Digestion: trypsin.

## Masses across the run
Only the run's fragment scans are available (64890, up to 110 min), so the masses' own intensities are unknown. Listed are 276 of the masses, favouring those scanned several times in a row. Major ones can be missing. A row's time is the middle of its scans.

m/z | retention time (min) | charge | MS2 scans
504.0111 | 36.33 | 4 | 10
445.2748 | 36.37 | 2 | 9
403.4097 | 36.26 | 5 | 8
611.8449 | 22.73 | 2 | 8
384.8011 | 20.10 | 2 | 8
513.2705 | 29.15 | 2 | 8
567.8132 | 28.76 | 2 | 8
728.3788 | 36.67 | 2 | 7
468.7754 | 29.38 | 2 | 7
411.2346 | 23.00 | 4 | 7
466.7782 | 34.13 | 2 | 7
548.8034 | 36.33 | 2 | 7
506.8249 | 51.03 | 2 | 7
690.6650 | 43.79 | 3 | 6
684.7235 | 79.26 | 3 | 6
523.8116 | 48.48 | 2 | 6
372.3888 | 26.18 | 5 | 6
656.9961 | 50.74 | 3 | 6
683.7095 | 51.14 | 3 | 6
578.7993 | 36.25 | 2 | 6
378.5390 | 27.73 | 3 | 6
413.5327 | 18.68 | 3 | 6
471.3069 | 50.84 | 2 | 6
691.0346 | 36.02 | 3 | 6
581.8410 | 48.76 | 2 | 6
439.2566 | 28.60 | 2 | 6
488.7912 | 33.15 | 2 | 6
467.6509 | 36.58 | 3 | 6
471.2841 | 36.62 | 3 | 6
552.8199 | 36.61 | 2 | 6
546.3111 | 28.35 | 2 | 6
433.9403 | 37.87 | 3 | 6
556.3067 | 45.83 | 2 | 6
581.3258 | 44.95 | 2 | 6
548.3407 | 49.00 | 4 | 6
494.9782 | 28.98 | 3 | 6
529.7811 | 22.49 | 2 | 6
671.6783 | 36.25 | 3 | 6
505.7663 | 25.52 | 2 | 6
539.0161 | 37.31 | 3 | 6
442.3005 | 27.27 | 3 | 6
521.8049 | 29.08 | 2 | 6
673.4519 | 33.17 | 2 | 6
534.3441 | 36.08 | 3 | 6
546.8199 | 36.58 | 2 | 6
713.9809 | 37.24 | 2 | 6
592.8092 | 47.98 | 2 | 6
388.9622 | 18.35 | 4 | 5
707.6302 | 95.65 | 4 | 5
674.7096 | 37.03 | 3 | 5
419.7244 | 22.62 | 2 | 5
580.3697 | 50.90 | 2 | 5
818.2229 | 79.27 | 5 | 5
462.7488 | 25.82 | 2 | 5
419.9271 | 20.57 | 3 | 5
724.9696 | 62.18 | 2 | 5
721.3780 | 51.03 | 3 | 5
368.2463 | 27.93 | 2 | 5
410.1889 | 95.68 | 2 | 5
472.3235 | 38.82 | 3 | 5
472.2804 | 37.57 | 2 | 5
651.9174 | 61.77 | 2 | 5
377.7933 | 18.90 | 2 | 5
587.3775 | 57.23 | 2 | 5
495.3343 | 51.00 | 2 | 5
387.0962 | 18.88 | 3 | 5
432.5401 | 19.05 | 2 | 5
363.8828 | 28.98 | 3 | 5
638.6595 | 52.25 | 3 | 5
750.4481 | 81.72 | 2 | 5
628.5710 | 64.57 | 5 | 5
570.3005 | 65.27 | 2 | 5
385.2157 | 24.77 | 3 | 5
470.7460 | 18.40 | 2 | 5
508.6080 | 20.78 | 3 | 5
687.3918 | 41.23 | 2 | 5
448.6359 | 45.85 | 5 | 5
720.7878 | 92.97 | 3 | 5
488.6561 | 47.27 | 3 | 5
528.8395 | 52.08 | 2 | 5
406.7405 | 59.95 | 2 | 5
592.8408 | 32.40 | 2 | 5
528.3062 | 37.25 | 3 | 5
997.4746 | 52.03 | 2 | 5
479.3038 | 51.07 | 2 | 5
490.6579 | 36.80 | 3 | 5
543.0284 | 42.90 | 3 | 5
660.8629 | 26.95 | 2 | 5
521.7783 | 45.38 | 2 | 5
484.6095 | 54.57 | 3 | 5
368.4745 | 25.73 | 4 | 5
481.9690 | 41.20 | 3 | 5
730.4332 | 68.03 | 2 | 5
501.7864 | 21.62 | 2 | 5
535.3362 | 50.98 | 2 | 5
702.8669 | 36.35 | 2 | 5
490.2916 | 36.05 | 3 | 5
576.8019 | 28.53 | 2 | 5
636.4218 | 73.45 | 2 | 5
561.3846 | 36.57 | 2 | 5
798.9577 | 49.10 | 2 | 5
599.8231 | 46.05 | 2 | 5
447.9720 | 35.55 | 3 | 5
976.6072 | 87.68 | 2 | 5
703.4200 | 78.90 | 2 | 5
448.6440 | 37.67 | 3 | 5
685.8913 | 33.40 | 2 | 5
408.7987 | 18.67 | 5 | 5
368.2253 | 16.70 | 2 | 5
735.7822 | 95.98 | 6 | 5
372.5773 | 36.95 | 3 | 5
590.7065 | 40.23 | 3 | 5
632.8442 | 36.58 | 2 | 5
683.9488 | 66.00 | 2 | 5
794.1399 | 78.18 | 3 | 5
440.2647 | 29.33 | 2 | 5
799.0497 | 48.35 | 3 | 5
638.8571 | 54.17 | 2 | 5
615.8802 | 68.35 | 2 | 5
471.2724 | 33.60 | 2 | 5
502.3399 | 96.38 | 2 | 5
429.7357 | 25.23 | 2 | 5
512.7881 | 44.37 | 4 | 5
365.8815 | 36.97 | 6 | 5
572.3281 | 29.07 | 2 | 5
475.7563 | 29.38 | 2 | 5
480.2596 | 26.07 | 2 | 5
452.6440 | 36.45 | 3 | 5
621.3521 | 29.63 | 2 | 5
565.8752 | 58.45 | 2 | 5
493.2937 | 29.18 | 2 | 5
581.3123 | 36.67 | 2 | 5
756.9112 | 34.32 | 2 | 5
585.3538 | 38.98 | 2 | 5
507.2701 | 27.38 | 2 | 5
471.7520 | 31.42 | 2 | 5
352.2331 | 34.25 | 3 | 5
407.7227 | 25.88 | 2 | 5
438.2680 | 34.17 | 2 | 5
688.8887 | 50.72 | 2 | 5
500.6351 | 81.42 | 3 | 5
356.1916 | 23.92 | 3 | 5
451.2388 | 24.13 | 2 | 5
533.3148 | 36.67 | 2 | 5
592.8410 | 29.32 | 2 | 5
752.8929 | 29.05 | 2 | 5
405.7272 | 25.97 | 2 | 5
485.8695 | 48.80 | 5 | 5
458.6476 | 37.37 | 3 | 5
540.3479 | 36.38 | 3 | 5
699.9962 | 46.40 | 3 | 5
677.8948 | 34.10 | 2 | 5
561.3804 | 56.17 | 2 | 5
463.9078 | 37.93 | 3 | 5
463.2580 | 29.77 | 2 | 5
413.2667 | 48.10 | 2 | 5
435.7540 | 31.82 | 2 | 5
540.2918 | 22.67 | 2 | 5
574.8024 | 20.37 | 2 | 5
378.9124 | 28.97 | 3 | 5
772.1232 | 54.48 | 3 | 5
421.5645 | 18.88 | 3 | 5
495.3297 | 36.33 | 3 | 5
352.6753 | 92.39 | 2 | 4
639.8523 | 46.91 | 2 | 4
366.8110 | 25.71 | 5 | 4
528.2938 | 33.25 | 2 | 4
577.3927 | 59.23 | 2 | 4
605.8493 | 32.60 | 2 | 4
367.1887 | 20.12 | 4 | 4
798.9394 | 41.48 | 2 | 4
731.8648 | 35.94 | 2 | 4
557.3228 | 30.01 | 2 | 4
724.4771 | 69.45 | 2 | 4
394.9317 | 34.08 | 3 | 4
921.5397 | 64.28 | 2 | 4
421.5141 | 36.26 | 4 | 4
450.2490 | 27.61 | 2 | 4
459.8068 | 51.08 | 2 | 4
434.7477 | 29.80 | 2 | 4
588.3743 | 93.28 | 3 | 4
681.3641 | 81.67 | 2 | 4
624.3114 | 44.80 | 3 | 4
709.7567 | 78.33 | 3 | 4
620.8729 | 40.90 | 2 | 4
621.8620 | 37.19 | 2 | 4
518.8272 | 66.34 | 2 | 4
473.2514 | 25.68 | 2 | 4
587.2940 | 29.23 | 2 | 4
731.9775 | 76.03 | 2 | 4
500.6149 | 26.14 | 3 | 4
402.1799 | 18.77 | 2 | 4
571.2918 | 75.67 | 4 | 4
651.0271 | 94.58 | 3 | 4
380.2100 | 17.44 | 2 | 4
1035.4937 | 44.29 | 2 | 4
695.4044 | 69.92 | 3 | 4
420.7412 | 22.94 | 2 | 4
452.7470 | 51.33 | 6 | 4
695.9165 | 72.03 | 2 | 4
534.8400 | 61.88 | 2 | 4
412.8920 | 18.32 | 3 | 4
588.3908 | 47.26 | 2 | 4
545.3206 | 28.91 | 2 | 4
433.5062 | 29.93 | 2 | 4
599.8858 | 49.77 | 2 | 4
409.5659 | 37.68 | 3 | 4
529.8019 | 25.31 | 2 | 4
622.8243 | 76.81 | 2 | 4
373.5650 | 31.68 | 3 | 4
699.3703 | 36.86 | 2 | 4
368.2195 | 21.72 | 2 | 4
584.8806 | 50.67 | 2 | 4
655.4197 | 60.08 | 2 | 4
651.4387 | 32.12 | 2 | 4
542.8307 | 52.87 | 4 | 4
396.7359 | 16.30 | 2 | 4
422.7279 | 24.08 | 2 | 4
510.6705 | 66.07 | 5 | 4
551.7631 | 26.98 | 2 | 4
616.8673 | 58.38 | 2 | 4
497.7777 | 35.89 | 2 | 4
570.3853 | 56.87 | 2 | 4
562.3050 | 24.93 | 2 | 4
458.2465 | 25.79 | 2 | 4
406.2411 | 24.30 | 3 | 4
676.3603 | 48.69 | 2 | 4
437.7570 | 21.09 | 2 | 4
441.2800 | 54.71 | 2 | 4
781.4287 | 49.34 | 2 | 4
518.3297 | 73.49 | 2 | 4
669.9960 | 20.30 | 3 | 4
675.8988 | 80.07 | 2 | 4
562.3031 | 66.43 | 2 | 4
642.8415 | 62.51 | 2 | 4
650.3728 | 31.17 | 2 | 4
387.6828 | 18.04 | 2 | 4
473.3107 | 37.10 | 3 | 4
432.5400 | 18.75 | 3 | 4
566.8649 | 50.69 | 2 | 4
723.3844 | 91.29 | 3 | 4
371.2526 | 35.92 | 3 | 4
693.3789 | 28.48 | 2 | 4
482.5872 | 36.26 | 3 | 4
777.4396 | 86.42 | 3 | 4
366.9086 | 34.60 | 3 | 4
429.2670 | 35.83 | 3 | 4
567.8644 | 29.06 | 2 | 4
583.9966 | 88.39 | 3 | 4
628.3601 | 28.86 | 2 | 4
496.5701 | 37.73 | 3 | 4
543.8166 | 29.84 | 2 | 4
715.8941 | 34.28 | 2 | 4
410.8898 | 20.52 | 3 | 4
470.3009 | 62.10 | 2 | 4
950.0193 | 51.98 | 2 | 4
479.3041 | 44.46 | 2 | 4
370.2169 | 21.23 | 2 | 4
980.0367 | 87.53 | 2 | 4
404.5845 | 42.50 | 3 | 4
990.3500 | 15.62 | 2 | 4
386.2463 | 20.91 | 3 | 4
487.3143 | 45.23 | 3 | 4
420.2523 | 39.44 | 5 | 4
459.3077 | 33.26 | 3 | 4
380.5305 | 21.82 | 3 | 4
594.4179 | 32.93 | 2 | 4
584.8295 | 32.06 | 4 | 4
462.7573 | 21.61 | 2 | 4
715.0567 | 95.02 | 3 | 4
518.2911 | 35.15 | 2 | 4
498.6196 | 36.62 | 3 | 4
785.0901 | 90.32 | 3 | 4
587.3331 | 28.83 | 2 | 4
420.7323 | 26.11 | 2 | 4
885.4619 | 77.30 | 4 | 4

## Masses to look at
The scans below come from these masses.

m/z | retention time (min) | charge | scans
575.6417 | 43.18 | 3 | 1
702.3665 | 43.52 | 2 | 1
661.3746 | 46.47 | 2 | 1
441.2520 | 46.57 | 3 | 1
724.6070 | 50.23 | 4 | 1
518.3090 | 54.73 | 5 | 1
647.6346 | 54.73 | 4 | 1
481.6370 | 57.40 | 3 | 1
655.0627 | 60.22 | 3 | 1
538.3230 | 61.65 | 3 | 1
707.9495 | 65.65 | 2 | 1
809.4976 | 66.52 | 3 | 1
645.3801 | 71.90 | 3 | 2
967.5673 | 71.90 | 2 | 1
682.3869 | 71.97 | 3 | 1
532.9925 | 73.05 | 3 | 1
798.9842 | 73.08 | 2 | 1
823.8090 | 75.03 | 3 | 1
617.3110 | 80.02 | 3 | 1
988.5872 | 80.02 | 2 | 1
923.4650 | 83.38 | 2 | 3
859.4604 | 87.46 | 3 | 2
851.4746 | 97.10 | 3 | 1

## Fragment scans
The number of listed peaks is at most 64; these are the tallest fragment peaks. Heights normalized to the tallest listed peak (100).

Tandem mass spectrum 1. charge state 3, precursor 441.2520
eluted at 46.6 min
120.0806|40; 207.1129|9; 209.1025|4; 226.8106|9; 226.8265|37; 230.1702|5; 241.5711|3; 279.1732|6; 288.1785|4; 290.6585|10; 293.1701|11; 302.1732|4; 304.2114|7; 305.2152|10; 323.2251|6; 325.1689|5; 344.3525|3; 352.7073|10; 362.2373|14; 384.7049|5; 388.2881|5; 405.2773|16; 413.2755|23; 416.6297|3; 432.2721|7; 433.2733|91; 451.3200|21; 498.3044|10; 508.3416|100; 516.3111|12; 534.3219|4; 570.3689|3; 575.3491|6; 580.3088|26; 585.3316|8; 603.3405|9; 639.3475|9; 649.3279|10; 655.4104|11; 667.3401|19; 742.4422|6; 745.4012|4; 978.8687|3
Annotated peaks: 508.34 y2; 433.27 b2; 120.08 imm. F; 580.31 b3; 451.32 y1; 667.34 b4; 405.28 a2; 362.24 b1; 516.31 b3-CH4SO; 655.41 y3; 305.22 whole tag; 649.33 b4-H2O; 639.35 a4; 603.34 b4-CH4SO; 742.44 y4
Best candidate: [TMTpro]-GAM[Oxidation]SFGK[TMTpro] 99%

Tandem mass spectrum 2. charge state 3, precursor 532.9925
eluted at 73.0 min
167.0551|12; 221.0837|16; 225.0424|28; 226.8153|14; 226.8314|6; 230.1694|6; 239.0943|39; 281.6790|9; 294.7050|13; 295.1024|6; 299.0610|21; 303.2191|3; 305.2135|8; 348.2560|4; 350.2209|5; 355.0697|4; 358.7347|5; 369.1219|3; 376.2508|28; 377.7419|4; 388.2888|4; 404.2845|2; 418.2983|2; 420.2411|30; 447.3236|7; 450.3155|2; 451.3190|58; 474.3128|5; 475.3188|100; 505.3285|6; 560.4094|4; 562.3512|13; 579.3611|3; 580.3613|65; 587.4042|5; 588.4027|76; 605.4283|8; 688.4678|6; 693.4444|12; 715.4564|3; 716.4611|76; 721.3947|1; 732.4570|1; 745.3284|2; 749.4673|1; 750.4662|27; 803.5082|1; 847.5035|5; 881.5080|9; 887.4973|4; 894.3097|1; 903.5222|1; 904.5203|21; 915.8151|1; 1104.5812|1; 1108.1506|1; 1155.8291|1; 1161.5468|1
Annotated peaks: 475.32 b2; 588.40 b3; 716.46 b4; 580.36 y2; 451.32 y1; 376.25 b1; 750.47 y4; 904.52 b6; 562.35 y2-H2O; 693.44 y3; 281.68 y2-H2O++; 881.51 y5; 305.21 whole tag; 447.32 a2; 688.47 a4; 847.50 b5; 348.26 a1; 560.41 a3; 887.50 b6-NH3; 732.46 y4-H2O
Best candidate: [TMTpro]-AVLQMGLEK[TMTpro] 99%

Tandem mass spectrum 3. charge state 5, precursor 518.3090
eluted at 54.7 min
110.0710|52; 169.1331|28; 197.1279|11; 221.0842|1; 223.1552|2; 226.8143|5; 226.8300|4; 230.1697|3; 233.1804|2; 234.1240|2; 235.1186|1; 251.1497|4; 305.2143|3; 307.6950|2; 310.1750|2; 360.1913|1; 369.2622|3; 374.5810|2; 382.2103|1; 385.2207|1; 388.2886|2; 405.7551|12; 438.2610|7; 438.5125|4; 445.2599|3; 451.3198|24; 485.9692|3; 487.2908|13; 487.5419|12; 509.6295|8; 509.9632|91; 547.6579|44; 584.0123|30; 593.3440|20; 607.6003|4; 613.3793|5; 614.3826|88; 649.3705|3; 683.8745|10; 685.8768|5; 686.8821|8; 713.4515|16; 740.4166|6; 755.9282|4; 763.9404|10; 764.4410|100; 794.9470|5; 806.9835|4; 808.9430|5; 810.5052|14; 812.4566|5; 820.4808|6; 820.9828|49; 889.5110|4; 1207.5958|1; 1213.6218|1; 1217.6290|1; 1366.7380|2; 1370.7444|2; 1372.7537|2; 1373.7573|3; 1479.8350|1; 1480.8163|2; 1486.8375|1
Annotated peaks: 764.44 b7++; 509.96 b7+++; 614.38 y2; 110.07 imm. H; 820.98 b8++; 547.66 b8+++; 169.13 internal PV-CO; 451.32 y1; 593.34 b9+++; 713.45 y3; 810.51 y4; 405.76 y4++; 197.13 internal PV; 755.93 b7-NH3++; 889.51 b9++; 251.15 internal LH; 305.21 whole tag; 369.26 b1++; 374.58 b4+++; 307.70 y2++; 223.16 internal LH-CO; 360.19 internal PVY; 385.22 internal LRD; 235.12 internal HP
Best candidate: [TMTpro]-K[TMTpro]LRDQYDLHPVYK[TMTpro] 99%

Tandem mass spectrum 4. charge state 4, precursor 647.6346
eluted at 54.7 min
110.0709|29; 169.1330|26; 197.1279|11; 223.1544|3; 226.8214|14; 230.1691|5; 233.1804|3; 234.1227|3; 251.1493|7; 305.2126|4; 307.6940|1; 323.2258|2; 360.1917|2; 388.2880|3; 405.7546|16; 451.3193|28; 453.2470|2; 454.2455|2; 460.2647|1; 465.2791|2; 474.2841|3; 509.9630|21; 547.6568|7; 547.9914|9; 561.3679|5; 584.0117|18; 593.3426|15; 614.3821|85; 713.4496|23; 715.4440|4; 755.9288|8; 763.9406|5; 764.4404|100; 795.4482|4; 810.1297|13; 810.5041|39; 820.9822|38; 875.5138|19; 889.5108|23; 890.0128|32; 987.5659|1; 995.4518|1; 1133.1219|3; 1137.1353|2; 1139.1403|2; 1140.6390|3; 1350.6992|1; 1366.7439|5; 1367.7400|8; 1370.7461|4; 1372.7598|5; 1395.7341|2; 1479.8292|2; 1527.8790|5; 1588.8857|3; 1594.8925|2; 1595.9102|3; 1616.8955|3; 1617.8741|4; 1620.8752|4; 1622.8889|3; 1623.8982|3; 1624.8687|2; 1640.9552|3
Same neutral mass as scan 3, at another charge and at about the same time. Recurring here: scan 3's b9++, b9+++, y1, y2, y2++, y3, y4 and y4++.
Annotated peaks: 764.44 b7++; 614.38 y2; 810.50 y4; 820.98 b8++; 890.01 b9++ isotope; 110.07 imm. H; 451.32 y1; 169.13 internal PV-CO; 889.51 b9++; 713.45 y3; 509.96 b7+++; 405.75 y4++; 593.34 b9+++; 197.13 internal PV; 547.99 b8+++ isotope; 755.93 b7-NH3++; 547.66 b8+++; 251.15 internal LH; 561.37 b4++; 1527.88 b7; 305.21 whole tag; 1640.96 b8; 223.15 internal LH-CO; 474.28 y5++; 360.19 internal PVY; 307.69 y2++; 987.57 b11++
Best candidate: [TMTpro]-K[TMTpro]LRDQYDLHPVYK[TMTpro] 99%

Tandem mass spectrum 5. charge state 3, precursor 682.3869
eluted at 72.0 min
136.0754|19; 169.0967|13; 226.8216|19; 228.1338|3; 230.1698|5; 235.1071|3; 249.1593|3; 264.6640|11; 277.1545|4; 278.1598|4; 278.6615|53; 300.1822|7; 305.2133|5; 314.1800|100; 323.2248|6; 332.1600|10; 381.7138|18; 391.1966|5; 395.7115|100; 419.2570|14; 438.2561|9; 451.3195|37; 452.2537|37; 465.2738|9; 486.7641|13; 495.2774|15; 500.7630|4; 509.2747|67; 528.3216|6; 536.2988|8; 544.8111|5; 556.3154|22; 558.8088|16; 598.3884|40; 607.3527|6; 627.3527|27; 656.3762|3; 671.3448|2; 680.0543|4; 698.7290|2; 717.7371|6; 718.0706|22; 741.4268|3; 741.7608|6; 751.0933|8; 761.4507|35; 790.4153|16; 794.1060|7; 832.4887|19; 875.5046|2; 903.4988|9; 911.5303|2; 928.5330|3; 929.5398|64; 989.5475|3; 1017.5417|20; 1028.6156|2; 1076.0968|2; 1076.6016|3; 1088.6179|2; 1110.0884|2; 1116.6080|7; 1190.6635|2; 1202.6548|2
Annotated peaks: 395.71 b4++; 314.18 b3++; 509.27 b6++; 929.54 y5; 278.66 b2++; 598.39 y2; 452.25 b5++; 451.32 y1; 761.45 y3; 627.35 b3; 556.32 b2; 1017.54 b6; 832.49 y4; 136.08 imm. Y; 558.81 b7++; 790.42 b4; 419.26 b1; 169.10 internal PA; 332.16 internal PAY; 465.27 y5++; 903.50 b5; 1116.61 b7; 528.32 a2; 391.20 internal YLN; 305.21 whole tag; 277.15 internal YL; 500.76 b6-NH3++; 235.11 internal AY; 228.13 internal LN; 249.16 internal YL-CO; 989.55 a6; 1028.62 y6; 1088.62 a7; 875.50 a5
Best candidate: [TMTpro]-NHAYLNVPAYFK[TMTpro] 99%

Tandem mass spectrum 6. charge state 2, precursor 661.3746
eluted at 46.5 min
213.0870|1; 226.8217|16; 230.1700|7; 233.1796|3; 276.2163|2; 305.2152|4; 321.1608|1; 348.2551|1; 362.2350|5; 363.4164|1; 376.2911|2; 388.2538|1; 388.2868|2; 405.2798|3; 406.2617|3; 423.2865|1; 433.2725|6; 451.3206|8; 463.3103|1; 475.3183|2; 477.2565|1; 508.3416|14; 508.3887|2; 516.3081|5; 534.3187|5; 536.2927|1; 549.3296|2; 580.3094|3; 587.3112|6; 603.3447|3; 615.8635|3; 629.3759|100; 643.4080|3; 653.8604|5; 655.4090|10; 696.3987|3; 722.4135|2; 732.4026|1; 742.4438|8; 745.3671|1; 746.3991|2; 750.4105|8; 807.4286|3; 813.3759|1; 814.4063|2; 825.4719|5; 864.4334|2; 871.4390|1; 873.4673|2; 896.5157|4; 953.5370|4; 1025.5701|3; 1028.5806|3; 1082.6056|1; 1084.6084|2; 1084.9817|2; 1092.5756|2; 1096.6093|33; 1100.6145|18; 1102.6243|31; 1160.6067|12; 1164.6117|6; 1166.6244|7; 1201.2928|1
Same neutral mass as scan 1, at another charge and at about the same time. Shared peaks include that scan's b1, b2, b3, y1, y2, y3 and y4.
Annotated peaks: 629.38 prec-CH4SO++; 508.34 y2; 655.41 y3; 742.44 y4; 750.41 b5-CH4SO; 451.32 y1; 433.27 b2; 516.31 b3-CH4SO; 362.24 b1; 305.22 whole tag; 896.52 y6-CH4SO; 580.31 b3; 603.34 b4-CH4SO; 807.43 b6-CH4SO; 405.28 a2; 814.41 b5; 871.44 b6
Best candidate: [TMTpro]-GAM[Oxidation]SFGK[TMTpro] 90%

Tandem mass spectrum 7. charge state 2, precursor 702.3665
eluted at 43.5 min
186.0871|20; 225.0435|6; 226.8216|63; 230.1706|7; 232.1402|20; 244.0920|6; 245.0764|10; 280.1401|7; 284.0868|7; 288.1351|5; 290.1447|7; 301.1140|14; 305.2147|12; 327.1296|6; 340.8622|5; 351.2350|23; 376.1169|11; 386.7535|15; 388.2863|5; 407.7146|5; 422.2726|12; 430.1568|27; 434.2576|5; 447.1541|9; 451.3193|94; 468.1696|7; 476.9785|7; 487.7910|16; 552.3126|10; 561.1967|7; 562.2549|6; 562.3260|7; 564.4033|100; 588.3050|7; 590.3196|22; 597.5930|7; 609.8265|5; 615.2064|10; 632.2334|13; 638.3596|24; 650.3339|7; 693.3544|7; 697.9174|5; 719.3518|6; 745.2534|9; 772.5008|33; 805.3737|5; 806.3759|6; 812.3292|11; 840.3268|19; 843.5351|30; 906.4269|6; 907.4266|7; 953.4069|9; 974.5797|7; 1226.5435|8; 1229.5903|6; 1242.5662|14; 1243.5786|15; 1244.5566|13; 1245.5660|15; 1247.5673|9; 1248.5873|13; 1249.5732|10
Annotated peaks: 564.40 y2; 451.32 y1; 772.50 y4; 843.54 y5; 430.16 b4; 186.09 b2; 840.33 b8; 487.79 y6++; 301.11 b3; 632.23 b6; 422.27 y5++; 305.21 whole tag; 812.33 a8; 376.12 internal DEM; 615.21 b6-NH3; 245.08 internal DE; 552.31 y7++; 953.41 b9; 447.15 internal ADEM; 693.35 prec-H2O++; 974.58 y6; 280.14 internal AAH; 561.20 b5; 284.09 b3-NH3; 609.83 y8++
Best candidate: NADEMAAHLK[TMTpro] 99%

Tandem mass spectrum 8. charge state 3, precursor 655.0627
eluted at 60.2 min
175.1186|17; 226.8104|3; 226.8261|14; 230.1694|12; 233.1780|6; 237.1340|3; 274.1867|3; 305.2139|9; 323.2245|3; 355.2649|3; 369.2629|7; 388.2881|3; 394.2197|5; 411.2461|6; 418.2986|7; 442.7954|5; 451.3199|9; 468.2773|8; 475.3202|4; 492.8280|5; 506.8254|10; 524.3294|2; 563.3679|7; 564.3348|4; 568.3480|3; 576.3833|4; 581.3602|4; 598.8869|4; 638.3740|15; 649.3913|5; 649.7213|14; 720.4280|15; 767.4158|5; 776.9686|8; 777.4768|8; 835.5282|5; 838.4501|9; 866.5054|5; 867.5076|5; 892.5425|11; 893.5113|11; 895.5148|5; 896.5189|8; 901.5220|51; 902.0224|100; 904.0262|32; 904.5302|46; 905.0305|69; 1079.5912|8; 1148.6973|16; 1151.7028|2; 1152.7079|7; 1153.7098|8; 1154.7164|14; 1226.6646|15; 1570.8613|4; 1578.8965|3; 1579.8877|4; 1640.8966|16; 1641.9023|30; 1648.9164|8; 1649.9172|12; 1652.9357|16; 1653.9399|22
Annotated peaks: 175.12 y1; 638.37 y5; 720.43 b7++; 1226.66 y10; 506.83 b3++; 305.21 whole tag; 838.45 y7; 777.48 b8++ isotope; 776.97 b8++; 1079.59 y9; 563.37 b4++; 369.26 b1++; 411.25 y3; 649.39 prec-NH3+++; 394.22 y3-NH3; 767.42 y6; 442.80 b2++; 598.89 b5++; 274.19 y2; 524.33 y4
Best candidate: [TMTpro]-K[TMTpro]FQLAENIHVR 99%

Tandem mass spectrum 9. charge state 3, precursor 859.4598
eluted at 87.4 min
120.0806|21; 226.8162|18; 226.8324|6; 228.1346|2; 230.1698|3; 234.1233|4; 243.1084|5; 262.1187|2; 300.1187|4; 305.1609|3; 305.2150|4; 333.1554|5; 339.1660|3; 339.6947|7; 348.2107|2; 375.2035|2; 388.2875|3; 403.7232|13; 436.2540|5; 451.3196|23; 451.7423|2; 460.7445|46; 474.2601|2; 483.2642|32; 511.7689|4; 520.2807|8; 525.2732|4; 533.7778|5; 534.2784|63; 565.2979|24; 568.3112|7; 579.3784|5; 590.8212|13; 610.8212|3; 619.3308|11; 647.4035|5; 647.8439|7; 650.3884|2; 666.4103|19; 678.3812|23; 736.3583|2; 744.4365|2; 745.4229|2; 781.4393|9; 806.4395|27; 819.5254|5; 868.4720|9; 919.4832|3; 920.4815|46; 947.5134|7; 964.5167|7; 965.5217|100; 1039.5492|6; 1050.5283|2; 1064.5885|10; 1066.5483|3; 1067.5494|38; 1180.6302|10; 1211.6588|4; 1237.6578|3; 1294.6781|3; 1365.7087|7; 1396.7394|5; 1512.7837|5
Annotated peaks: 965.52 y6; 920.48 b5; 1067.55 b6; 483.26 y6++; 806.44 b4; 565.30 b2; 678.38 b3; 451.32 y1; 120.08 imm. F; 666.41 y3; 1064.59 y7; 1180.63 b7; 781.44 y4; 868.47 y5; 947.51 y6-H2O; 1365.71 b10; 1039.55 a6; 579.38 y2; 1512.78 b11; 1396.74 y11; 333.16 internal GGAF; 436.25 b1; 243.11 internal QN; 1211.66 y8; 305.22 whole tag; 234.12 internal NF-CO; 300.12 internal PSD; 1294.68 b9; 1237.66 b8; 1050.53 b6-NH3; 474.26 y6-H2O++; 228.13 internal IGG; 650.39 a3; 262.12 internal NF; 375.20 internal NFI
Best candidate: [TMTpro]-MELQNFIGGAFVPSDSQK[TMTpro] 99%

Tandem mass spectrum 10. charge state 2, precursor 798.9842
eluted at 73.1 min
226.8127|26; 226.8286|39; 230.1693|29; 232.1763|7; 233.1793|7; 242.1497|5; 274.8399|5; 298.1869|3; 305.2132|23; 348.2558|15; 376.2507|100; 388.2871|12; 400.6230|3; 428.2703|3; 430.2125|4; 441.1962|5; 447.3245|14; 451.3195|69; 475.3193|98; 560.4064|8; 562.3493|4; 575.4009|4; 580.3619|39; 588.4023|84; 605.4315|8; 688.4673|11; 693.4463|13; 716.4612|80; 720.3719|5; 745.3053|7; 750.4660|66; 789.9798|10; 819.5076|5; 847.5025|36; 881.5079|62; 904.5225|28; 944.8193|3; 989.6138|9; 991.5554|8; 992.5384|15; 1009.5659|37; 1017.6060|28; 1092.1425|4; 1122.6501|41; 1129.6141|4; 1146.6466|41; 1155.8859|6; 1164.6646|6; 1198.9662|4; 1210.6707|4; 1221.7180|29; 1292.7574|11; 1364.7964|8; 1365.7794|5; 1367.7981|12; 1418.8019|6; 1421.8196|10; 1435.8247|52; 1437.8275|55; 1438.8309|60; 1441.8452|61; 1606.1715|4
Same neutral mass as scan 2, in a different charge state and at about the same time. Recurring here: that scan's b4, b5, b6, y1, y2, y3, y4 and y5.
Annotated peaks: 376.25 b1; 475.32 b2; 588.40 b3; 716.46 b4; 451.32 y1; 750.47 y4; 881.51 y5; 1146.65 b8; 1122.65 y7; 580.36 y2; 1009.57 y6; 847.50 b5; 1221.72 y8; 904.52 b6; 1017.61 b7; 305.21 whole tag; 992.54 y6-NH3; 348.26 a1; 447.32 a2; 693.45 y3; 688.47 a4; 789.98 prec-H2O++; 989.61 a7; 991.56 y6-H2O; 560.41 a3; 819.51 a5; 242.15 internal LQ; 562.35 y2-H2O; 430.21 internal LQMG; 1129.61 b8-NH3
Best candidate: [TMTpro]-AVLQMGLEK[TMTpro] 99%

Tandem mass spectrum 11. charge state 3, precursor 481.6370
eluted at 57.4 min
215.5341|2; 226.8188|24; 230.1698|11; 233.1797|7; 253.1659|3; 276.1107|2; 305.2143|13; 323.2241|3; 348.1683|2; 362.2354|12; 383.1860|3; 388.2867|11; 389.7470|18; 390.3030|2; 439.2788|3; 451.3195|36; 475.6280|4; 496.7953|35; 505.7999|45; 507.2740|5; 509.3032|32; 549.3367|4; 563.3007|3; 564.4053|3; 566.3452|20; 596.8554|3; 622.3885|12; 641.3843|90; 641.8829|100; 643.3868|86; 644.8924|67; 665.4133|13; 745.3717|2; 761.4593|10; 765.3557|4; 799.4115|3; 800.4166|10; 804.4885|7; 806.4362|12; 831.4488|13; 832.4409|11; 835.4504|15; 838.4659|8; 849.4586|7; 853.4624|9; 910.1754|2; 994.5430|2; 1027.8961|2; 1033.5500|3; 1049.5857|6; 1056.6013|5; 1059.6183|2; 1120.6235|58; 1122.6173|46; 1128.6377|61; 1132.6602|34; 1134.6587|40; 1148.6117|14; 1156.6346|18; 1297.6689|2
Annotated peaks: 451.32 y1; 496.80 b6++; 509.30 b2; 566.35 y2; 389.75 b4++; 665.41 y3; 305.21 whole tag; 622.39 b3; 362.24 b1; 761.46 b4-NH3; 804.49 y4-NH3; 475.63 prec-H2O+++; 439.28 b5++
Best candidate: [TMTpro]-GFIRVDK[TMTpro] 99%

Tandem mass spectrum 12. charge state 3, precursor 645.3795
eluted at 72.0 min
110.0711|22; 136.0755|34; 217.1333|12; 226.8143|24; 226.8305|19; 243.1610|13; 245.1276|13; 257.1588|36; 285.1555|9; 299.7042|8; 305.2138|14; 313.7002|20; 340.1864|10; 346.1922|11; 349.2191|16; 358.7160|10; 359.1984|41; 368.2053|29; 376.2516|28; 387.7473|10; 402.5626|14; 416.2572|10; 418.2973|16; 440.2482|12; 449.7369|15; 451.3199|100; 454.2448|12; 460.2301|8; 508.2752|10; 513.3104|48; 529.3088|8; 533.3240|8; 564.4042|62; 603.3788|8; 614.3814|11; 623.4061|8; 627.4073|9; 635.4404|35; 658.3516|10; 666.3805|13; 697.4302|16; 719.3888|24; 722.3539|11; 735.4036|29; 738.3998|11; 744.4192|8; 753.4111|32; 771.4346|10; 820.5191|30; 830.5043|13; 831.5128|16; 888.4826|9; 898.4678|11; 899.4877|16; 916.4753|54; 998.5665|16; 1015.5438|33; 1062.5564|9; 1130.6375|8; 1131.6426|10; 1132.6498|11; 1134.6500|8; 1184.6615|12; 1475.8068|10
Annotated peaks: 451.32 y1; 564.40 y2; 916.48 b5; 635.44 y3; 136.08 imm. Y; 1015.54 b6; 753.41 b4; 820.52 y5; 735.40 b4-H2O; 418.30 b1; 305.21 whole tag; 666.38 b3; 898.47 b5-H2O; 285.16 internal VGQ; 888.48 a5
Best candidate: [TMTpro]-IM[Oxidation]TSYVVGQALK[TMTpro] 99%

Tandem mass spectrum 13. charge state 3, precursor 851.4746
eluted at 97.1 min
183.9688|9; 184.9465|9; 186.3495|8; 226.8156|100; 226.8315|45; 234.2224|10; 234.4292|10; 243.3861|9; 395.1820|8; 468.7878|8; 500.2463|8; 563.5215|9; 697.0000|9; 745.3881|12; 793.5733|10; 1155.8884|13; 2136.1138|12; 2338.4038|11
Annotated peaks: no assignments
Best candidate: not identified

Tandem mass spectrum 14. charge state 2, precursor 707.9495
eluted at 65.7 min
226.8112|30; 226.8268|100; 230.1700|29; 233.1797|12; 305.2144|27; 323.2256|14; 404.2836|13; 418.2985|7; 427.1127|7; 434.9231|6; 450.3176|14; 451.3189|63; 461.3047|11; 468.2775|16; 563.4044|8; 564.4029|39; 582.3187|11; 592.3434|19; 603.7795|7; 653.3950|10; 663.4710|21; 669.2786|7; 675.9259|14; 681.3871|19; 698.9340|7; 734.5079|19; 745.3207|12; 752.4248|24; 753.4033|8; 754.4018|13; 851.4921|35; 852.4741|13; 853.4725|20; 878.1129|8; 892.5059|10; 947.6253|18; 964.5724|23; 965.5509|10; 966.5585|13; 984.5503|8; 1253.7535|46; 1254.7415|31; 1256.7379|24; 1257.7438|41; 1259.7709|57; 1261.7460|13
Annotated peaks: 451.32 y1; 564.40 y2; 851.49 b6; 305.21 whole tag; 752.42 b5; 964.57 b7; 663.47 y3; 734.51 y4; 681.39 b4; 947.63 y7; 468.28 b1; 582.32 b3; 653.40 a4
Best candidate: [TMTpro]-YGGVAVLK[TMTpro] 99%

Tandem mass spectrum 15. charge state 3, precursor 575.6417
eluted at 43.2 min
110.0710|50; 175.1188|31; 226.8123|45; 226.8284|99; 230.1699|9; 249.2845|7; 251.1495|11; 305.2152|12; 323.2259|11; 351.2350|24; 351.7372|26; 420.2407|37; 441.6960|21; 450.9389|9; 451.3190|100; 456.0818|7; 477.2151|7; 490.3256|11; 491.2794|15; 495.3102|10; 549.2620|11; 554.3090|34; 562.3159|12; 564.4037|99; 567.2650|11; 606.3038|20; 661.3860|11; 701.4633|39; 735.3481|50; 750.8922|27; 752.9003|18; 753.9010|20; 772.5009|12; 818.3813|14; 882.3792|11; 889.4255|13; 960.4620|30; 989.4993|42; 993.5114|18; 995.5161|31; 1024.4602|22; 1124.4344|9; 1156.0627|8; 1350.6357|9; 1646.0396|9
Against scan 7, this peptide measures about 321.18 Da heavier. Shared peaks include that scan's y1, y2 and y4. Shifted by that mass: that scan's b5 to 882.38.
Annotated peaks: 451.32 y1; 564.40 y2; 735.35 b4; 110.07 imm. H; 701.46 y3; 420.24 b1; 554.31 prec-CH4SO+++; 960.46 b7-CH4SO; 351.24 y3++; 1024.46 b7; 606.30 b3; 491.28 b2; 818.38 b5-CH4SO; 889.43 b6-CH4SO; 772.50 y4; 305.22 whole tag; 882.38 b5; 251.15 internal HL
Best candidate: [TMTpro]-N[Deamidated]ADEM[Oxidation]AAHLK[TMTpro] 99%

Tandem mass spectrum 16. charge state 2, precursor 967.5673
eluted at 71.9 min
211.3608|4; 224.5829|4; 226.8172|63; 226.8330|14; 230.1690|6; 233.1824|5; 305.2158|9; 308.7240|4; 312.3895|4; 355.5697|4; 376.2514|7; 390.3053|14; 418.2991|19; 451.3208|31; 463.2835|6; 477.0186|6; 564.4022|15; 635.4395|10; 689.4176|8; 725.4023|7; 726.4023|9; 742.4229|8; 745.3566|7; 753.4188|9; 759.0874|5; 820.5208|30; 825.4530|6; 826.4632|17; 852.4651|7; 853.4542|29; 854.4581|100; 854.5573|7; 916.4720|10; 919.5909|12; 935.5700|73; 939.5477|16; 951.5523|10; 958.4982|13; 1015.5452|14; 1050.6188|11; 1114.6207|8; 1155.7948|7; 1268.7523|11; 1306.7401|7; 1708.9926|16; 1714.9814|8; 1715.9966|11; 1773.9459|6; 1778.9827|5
Same neutral mass as scan 12, in a different charge state and at about the same time. Shared peaks include scan 12's b1, b4, b5, b6, y1, y2, y3 and y5.
Annotated peaks: 935.57 prec-CH4SO++; 451.32 y1; 820.52 y5; 418.30 b1; 564.40 y2; 1015.55 b6; 390.31 a1; 919.59 y6; 1050.62 b7-CH4SO; 1268.75 y9; 951.55 b6-CH4SO; 635.44 y3; 916.47 b5; 305.22 whole tag; 753.42 b4; 689.42 b4-CH4SO; 1114.62 b7; 1306.74 b10-CH4SO
Best candidate: [TMTpro]-IM[Oxidation]TSYVVGQALK[TMTpro] 99%

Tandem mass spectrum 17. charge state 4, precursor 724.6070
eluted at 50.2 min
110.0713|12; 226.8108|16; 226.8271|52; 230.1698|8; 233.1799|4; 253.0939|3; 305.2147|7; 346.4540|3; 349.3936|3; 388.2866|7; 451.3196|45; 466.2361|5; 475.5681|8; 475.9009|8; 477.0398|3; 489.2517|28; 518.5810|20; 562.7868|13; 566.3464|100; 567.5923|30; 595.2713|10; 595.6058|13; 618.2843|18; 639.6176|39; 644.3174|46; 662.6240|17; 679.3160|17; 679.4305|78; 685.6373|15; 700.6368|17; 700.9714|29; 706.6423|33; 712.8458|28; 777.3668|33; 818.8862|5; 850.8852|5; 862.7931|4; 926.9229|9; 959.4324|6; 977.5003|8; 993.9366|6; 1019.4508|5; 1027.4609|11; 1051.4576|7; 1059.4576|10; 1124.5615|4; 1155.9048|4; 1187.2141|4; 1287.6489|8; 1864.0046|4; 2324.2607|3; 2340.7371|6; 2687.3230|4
Annotated peaks: 566.35 y2; 679.43 y3; 644.32 b8++; 451.32 y1; 639.62 b13+++; 706.64 b15+++; 777.37 b10++; 567.59 b11+++; 489.25 b6++; 712.85 b9++; 518.58 b10+++; 562.79 b7++; 110.07 imm. H; 1059.46 b15++; 475.90 b9+++ isotope; 977.50 b6; 475.57 b9+++; 305.21 whole tag; 850.89 b11++; 1124.56 b7
Best candidate: [TMTpro]-TREGNDFYHEM[Oxidation]TDSNVIDK[TMTpro] 99%

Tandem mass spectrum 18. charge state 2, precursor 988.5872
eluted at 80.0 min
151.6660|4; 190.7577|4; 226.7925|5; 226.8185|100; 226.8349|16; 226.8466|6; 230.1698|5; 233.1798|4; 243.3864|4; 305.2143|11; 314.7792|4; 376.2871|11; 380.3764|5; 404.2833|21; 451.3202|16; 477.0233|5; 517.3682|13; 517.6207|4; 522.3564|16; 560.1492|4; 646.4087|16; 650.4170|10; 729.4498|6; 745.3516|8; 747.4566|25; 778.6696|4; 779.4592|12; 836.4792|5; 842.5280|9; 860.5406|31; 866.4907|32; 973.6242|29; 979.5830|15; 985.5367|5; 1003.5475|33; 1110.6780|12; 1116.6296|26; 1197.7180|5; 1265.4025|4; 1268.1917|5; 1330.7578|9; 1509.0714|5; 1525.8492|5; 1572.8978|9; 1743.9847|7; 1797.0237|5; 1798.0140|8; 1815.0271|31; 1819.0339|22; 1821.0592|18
Annotated peaks: 1003.55 y6; 866.49 y5; 860.54 b5; 973.62 b6; 1116.63 y7; 747.46 b4; 404.28 b1; 646.41 b3; 522.36 y2; 451.32 y1; 979.58 prec-H2O++; 517.37 b2; 779.46 y4; 1110.68 b7; 305.21 whole tag; 376.29 a1; 650.42 y3; 1330.76 y9; 842.53 b5-H2O; 1572.90 y11; 729.45 b4-H2O; 1197.72 b8; 1525.85 b11; 985.54 y6-H2O
Best candidate: [TMTpro]-VLETILHSEQAK[TMTpro] 99%

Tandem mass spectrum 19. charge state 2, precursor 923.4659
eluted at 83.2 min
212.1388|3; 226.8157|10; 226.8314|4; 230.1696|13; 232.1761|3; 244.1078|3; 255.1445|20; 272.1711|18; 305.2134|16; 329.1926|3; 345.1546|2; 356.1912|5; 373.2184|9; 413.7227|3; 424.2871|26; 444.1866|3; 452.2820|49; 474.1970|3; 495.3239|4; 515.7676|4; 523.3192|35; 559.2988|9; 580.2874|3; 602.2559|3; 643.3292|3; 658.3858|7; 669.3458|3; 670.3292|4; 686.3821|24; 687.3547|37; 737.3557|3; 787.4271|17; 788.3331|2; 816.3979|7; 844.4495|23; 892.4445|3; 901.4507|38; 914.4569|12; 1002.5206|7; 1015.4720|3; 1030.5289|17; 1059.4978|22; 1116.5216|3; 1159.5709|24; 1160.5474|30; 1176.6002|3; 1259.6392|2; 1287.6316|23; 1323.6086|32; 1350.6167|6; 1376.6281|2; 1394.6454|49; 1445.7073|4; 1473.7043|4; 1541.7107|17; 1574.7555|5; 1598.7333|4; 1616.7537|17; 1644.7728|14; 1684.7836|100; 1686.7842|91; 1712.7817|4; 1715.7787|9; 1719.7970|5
Annotated peaks: 452.28 b1; 1394.65 y11; 687.35 y5; 523.32 b2; 1323.61 y10; 1160.55 y9; 424.29 a1; 1159.57 b7; 686.38 b3; 1287.63 b8; 844.45 b5; 1059.50 y8; 255.14 y2-NH3; 272.17 y2; 787.43 b4; 1030.53 b6; 305.21 whole tag; 914.46 prec-H2O++; 559.30 y4; 373.22 y3; 658.39 a3; 816.40 y6; 1574.76 b10; 356.19 y3-NH3; 1445.71 a9; 495.32 a2; 1473.70 b9; 670.33 y5-NH3; 669.35 y5-H2O; 444.19 internal WEQ; 474.20 internal TGWE; 244.11 internal GW; 1376.63 y11-H2O; 1259.64 a8; 345.15 internal TGW
Best candidate: [TMTpro]-FAYTGWEQWTPR 99%

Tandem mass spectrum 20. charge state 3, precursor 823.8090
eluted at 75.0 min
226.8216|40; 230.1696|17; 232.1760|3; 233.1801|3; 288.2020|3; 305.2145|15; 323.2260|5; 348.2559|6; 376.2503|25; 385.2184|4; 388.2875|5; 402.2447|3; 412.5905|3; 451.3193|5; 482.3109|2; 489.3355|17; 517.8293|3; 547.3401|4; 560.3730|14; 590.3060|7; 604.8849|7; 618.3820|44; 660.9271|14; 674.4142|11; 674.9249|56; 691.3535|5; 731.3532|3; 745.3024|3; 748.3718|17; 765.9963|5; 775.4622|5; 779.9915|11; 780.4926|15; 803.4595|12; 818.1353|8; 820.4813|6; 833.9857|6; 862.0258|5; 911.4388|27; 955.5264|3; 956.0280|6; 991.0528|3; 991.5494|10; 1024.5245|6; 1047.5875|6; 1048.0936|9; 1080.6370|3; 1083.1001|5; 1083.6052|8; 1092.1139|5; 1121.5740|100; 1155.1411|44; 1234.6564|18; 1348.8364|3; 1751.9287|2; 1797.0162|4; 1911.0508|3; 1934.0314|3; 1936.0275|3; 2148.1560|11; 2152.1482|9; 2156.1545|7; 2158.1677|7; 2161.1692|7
Annotated peaks: 1121.57 y10; 674.92 b7++; 618.38 b6++; 911.44 y8; 376.25 b1; 1234.66 y11; 748.37 y7; 489.34 b2; 780.49 b9++ isotope; 305.21 whole tag; 560.37 b3; 803.46 b5; 779.99 b9++; 674.41 b4; 1048.09 y16++ isotope; 818.14 prec-NH3+++; 1083.61 b15-NH3++ isotope; 590.31 y5; 348.26 a1; 1047.59 y16++; 1024.52 y9; 833.99 y12++; 691.35 y6; 775.46 a5; 1083.10 b15-NH3++; 385.22 y3-NH3; 1348.84 b7; 991.05 y15++; 402.24 y3; 731.35 y7-NH3; 288.20 y2; 955.53 y14++
Best candidate: [TMTpro]-ALANEK[TMTpro]LPIYGTGMNIR 99%

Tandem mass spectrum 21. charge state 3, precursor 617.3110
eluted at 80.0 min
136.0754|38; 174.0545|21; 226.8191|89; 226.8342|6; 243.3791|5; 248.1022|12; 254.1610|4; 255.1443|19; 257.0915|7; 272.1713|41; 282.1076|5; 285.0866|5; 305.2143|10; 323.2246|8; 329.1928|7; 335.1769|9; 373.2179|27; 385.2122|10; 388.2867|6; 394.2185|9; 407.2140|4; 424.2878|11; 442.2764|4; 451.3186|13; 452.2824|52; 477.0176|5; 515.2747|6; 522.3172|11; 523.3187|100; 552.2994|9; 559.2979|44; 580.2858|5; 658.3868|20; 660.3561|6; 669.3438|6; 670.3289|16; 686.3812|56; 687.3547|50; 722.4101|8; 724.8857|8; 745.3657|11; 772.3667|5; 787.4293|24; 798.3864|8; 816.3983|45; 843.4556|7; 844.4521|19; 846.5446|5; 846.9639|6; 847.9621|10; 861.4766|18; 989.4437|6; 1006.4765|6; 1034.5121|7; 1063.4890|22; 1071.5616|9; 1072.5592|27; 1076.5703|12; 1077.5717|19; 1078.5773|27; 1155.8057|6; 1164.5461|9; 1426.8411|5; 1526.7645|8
Compared with scan 19, the neutral mass is about 3.99 Da heavier. The peaks in common include that scan's b3, b4, b5, y2, y3, y4, y5 and y6. Shifted by that mass: scan 19's y8 to 1063.49, y9 to 1164.55.
Annotated peaks: 523.32 b2; 686.38 b3; 452.28 b1; 687.35 y5; 816.40 y6; 559.30 y4; 272.17 y2; 136.08 imm. Y; 373.22 y3; 787.43 b4; 1063.49 y8; 658.39 a3; 255.14 y2-NH3; 844.45 b5; 670.33 y5-NH3; 248.10 internal GW[Trp->Kynurenin]; 424.29 a1; 305.21 whole tag; 335.18 y5-H2O++; 1164.55 y9; 798.39 y6-H2O; 1006.48 y7; 989.44 y7-NH3; 669.34 y5-H2O; 254.16 y2-H2O
Best candidate: [TMTpro]-FAYTGW[Trp->Kynurenin]EQWTPR 90%

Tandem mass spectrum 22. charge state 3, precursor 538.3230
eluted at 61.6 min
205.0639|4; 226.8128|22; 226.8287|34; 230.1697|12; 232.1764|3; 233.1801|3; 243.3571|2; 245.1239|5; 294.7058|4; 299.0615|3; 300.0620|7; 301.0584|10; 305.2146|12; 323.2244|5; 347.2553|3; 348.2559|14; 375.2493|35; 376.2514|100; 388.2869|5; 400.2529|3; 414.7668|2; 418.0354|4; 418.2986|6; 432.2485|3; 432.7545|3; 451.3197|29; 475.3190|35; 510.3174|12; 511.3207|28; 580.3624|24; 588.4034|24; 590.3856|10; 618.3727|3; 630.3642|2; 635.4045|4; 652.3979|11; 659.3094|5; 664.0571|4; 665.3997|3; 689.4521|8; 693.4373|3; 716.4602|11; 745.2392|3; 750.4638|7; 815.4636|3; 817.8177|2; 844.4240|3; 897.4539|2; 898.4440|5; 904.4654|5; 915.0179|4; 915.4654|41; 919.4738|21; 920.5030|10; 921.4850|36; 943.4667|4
Compared with scan 2, this peptide measures about 15.99 Da heavier. Shared peaks include that scan's b1, b2, b3, b4, y1, y2, y3 and y4.
Annotated peaks: 376.25 b1; 475.32 b2; 451.32 y1; 588.40 b3; 580.36 y2; 348.26 a1; 305.21 whole tag; 716.46 b4; 750.46 y4; 693.44 y3
Best candidate: [TMTpro]-AVLQM[Oxidation]GLEK[TMTpro] 99%

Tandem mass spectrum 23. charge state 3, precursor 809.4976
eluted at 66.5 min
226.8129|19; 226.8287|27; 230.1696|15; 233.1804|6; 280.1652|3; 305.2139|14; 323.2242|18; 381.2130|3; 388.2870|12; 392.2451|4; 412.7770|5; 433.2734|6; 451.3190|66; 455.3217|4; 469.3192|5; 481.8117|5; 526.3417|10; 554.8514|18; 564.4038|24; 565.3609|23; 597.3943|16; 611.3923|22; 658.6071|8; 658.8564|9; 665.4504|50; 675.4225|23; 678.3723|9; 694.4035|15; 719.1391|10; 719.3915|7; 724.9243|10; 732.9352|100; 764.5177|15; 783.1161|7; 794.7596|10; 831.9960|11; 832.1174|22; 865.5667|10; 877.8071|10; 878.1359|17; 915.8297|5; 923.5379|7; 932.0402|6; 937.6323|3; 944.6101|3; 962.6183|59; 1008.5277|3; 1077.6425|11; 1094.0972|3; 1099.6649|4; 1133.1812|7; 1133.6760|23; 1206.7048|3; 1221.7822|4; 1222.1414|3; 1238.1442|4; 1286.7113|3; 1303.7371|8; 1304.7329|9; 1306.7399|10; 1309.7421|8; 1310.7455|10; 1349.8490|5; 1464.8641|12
Annotated peaks: 732.94 b8++; 451.32 y1; 962.62 y6; 665.45 y3; 564.40 y2; 675.42 b7++; 611.39 b6++; 554.85 b5++; 764.52 y4; 305.21 whole tag; 1464.86 b8; 1077.64 y7; 865.57 y5; 526.34 b4++; 923.54 b12-NH3++; 932.04 b12++; 481.81 y6++; 469.32 b3++; 412.78 b2++; 1349.85 b7; 1221.78 b6; 392.25 b1; 937.63 b3; 944.61 y6-H2O
Best candidate: [TMTpro]-SK[TMTpro]INGLQDPTVTLK[TMTpro] 99%

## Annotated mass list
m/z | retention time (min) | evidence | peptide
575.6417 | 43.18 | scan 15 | [TMTpro]-N[Deamidated]ADEM[Oxidation]AAHLK[TMTpro]
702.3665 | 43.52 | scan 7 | NADEMAAHLK[TMTpro]
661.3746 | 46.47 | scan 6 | [TMTpro]-GAM[Oxidation]SFGK[TMTpro]
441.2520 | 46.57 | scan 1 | [TMTpro]-GAM[Oxidation]SFGK[TMTpro]
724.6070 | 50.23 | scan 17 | [TMTpro]-TREGNDFYHEM[Oxidation]TDSNVIDK[TMTpro]
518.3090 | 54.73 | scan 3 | [TMTpro]-K[TMTpro]LRDQYDLHPVYK[TMTpro]
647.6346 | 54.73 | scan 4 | [TMTpro]-K[TMTpro]LRDQYDLHPVYK[TMTpro]
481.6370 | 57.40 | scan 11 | [TMTpro]-GFIRVDK[TMTpro]
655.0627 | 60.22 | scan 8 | [TMTpro]-K[TMTpro]FQLAENIHVR
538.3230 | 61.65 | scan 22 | [TMTpro]-AVLQM[Oxidation]GLEK[TMTpro]
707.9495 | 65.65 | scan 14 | [TMTpro]-YGGVAVLK[TMTpro]
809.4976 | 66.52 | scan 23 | [TMTpro]-SK[TMTpro]INGLQDPTVTLK[TMTpro]
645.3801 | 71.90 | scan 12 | [TMTpro]-IM[Oxidation]TSYVVGQALK[TMTpro]
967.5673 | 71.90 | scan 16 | [TMTpro]-IM[Oxidation]TSYVVGQALK[TMTpro]
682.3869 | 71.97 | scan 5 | [TMTpro]-NHAYLNVPAYFK[TMTpro]
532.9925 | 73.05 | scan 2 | [TMTpro]-AVLQMGLEK[TMTpro]
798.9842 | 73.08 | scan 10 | [TMTpro]-AVLQMGLEK[TMTpro]
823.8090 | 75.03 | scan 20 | [TMTpro]-ALANEK[TMTpro]LPIYGTGMNIR
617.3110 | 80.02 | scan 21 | [TMTpro]-FAYTGW[Trp->Kynurenin]EQWTPR
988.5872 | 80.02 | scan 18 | [TMTpro]-VLETILHSEQAK[TMTpro]
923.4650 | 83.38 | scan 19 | [TMTpro]-FAYTGWEQWTPR
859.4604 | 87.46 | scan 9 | [TMTpro]-MELQNFIGGAFVPSDSQK[TMTpro]
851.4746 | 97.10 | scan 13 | unlabelled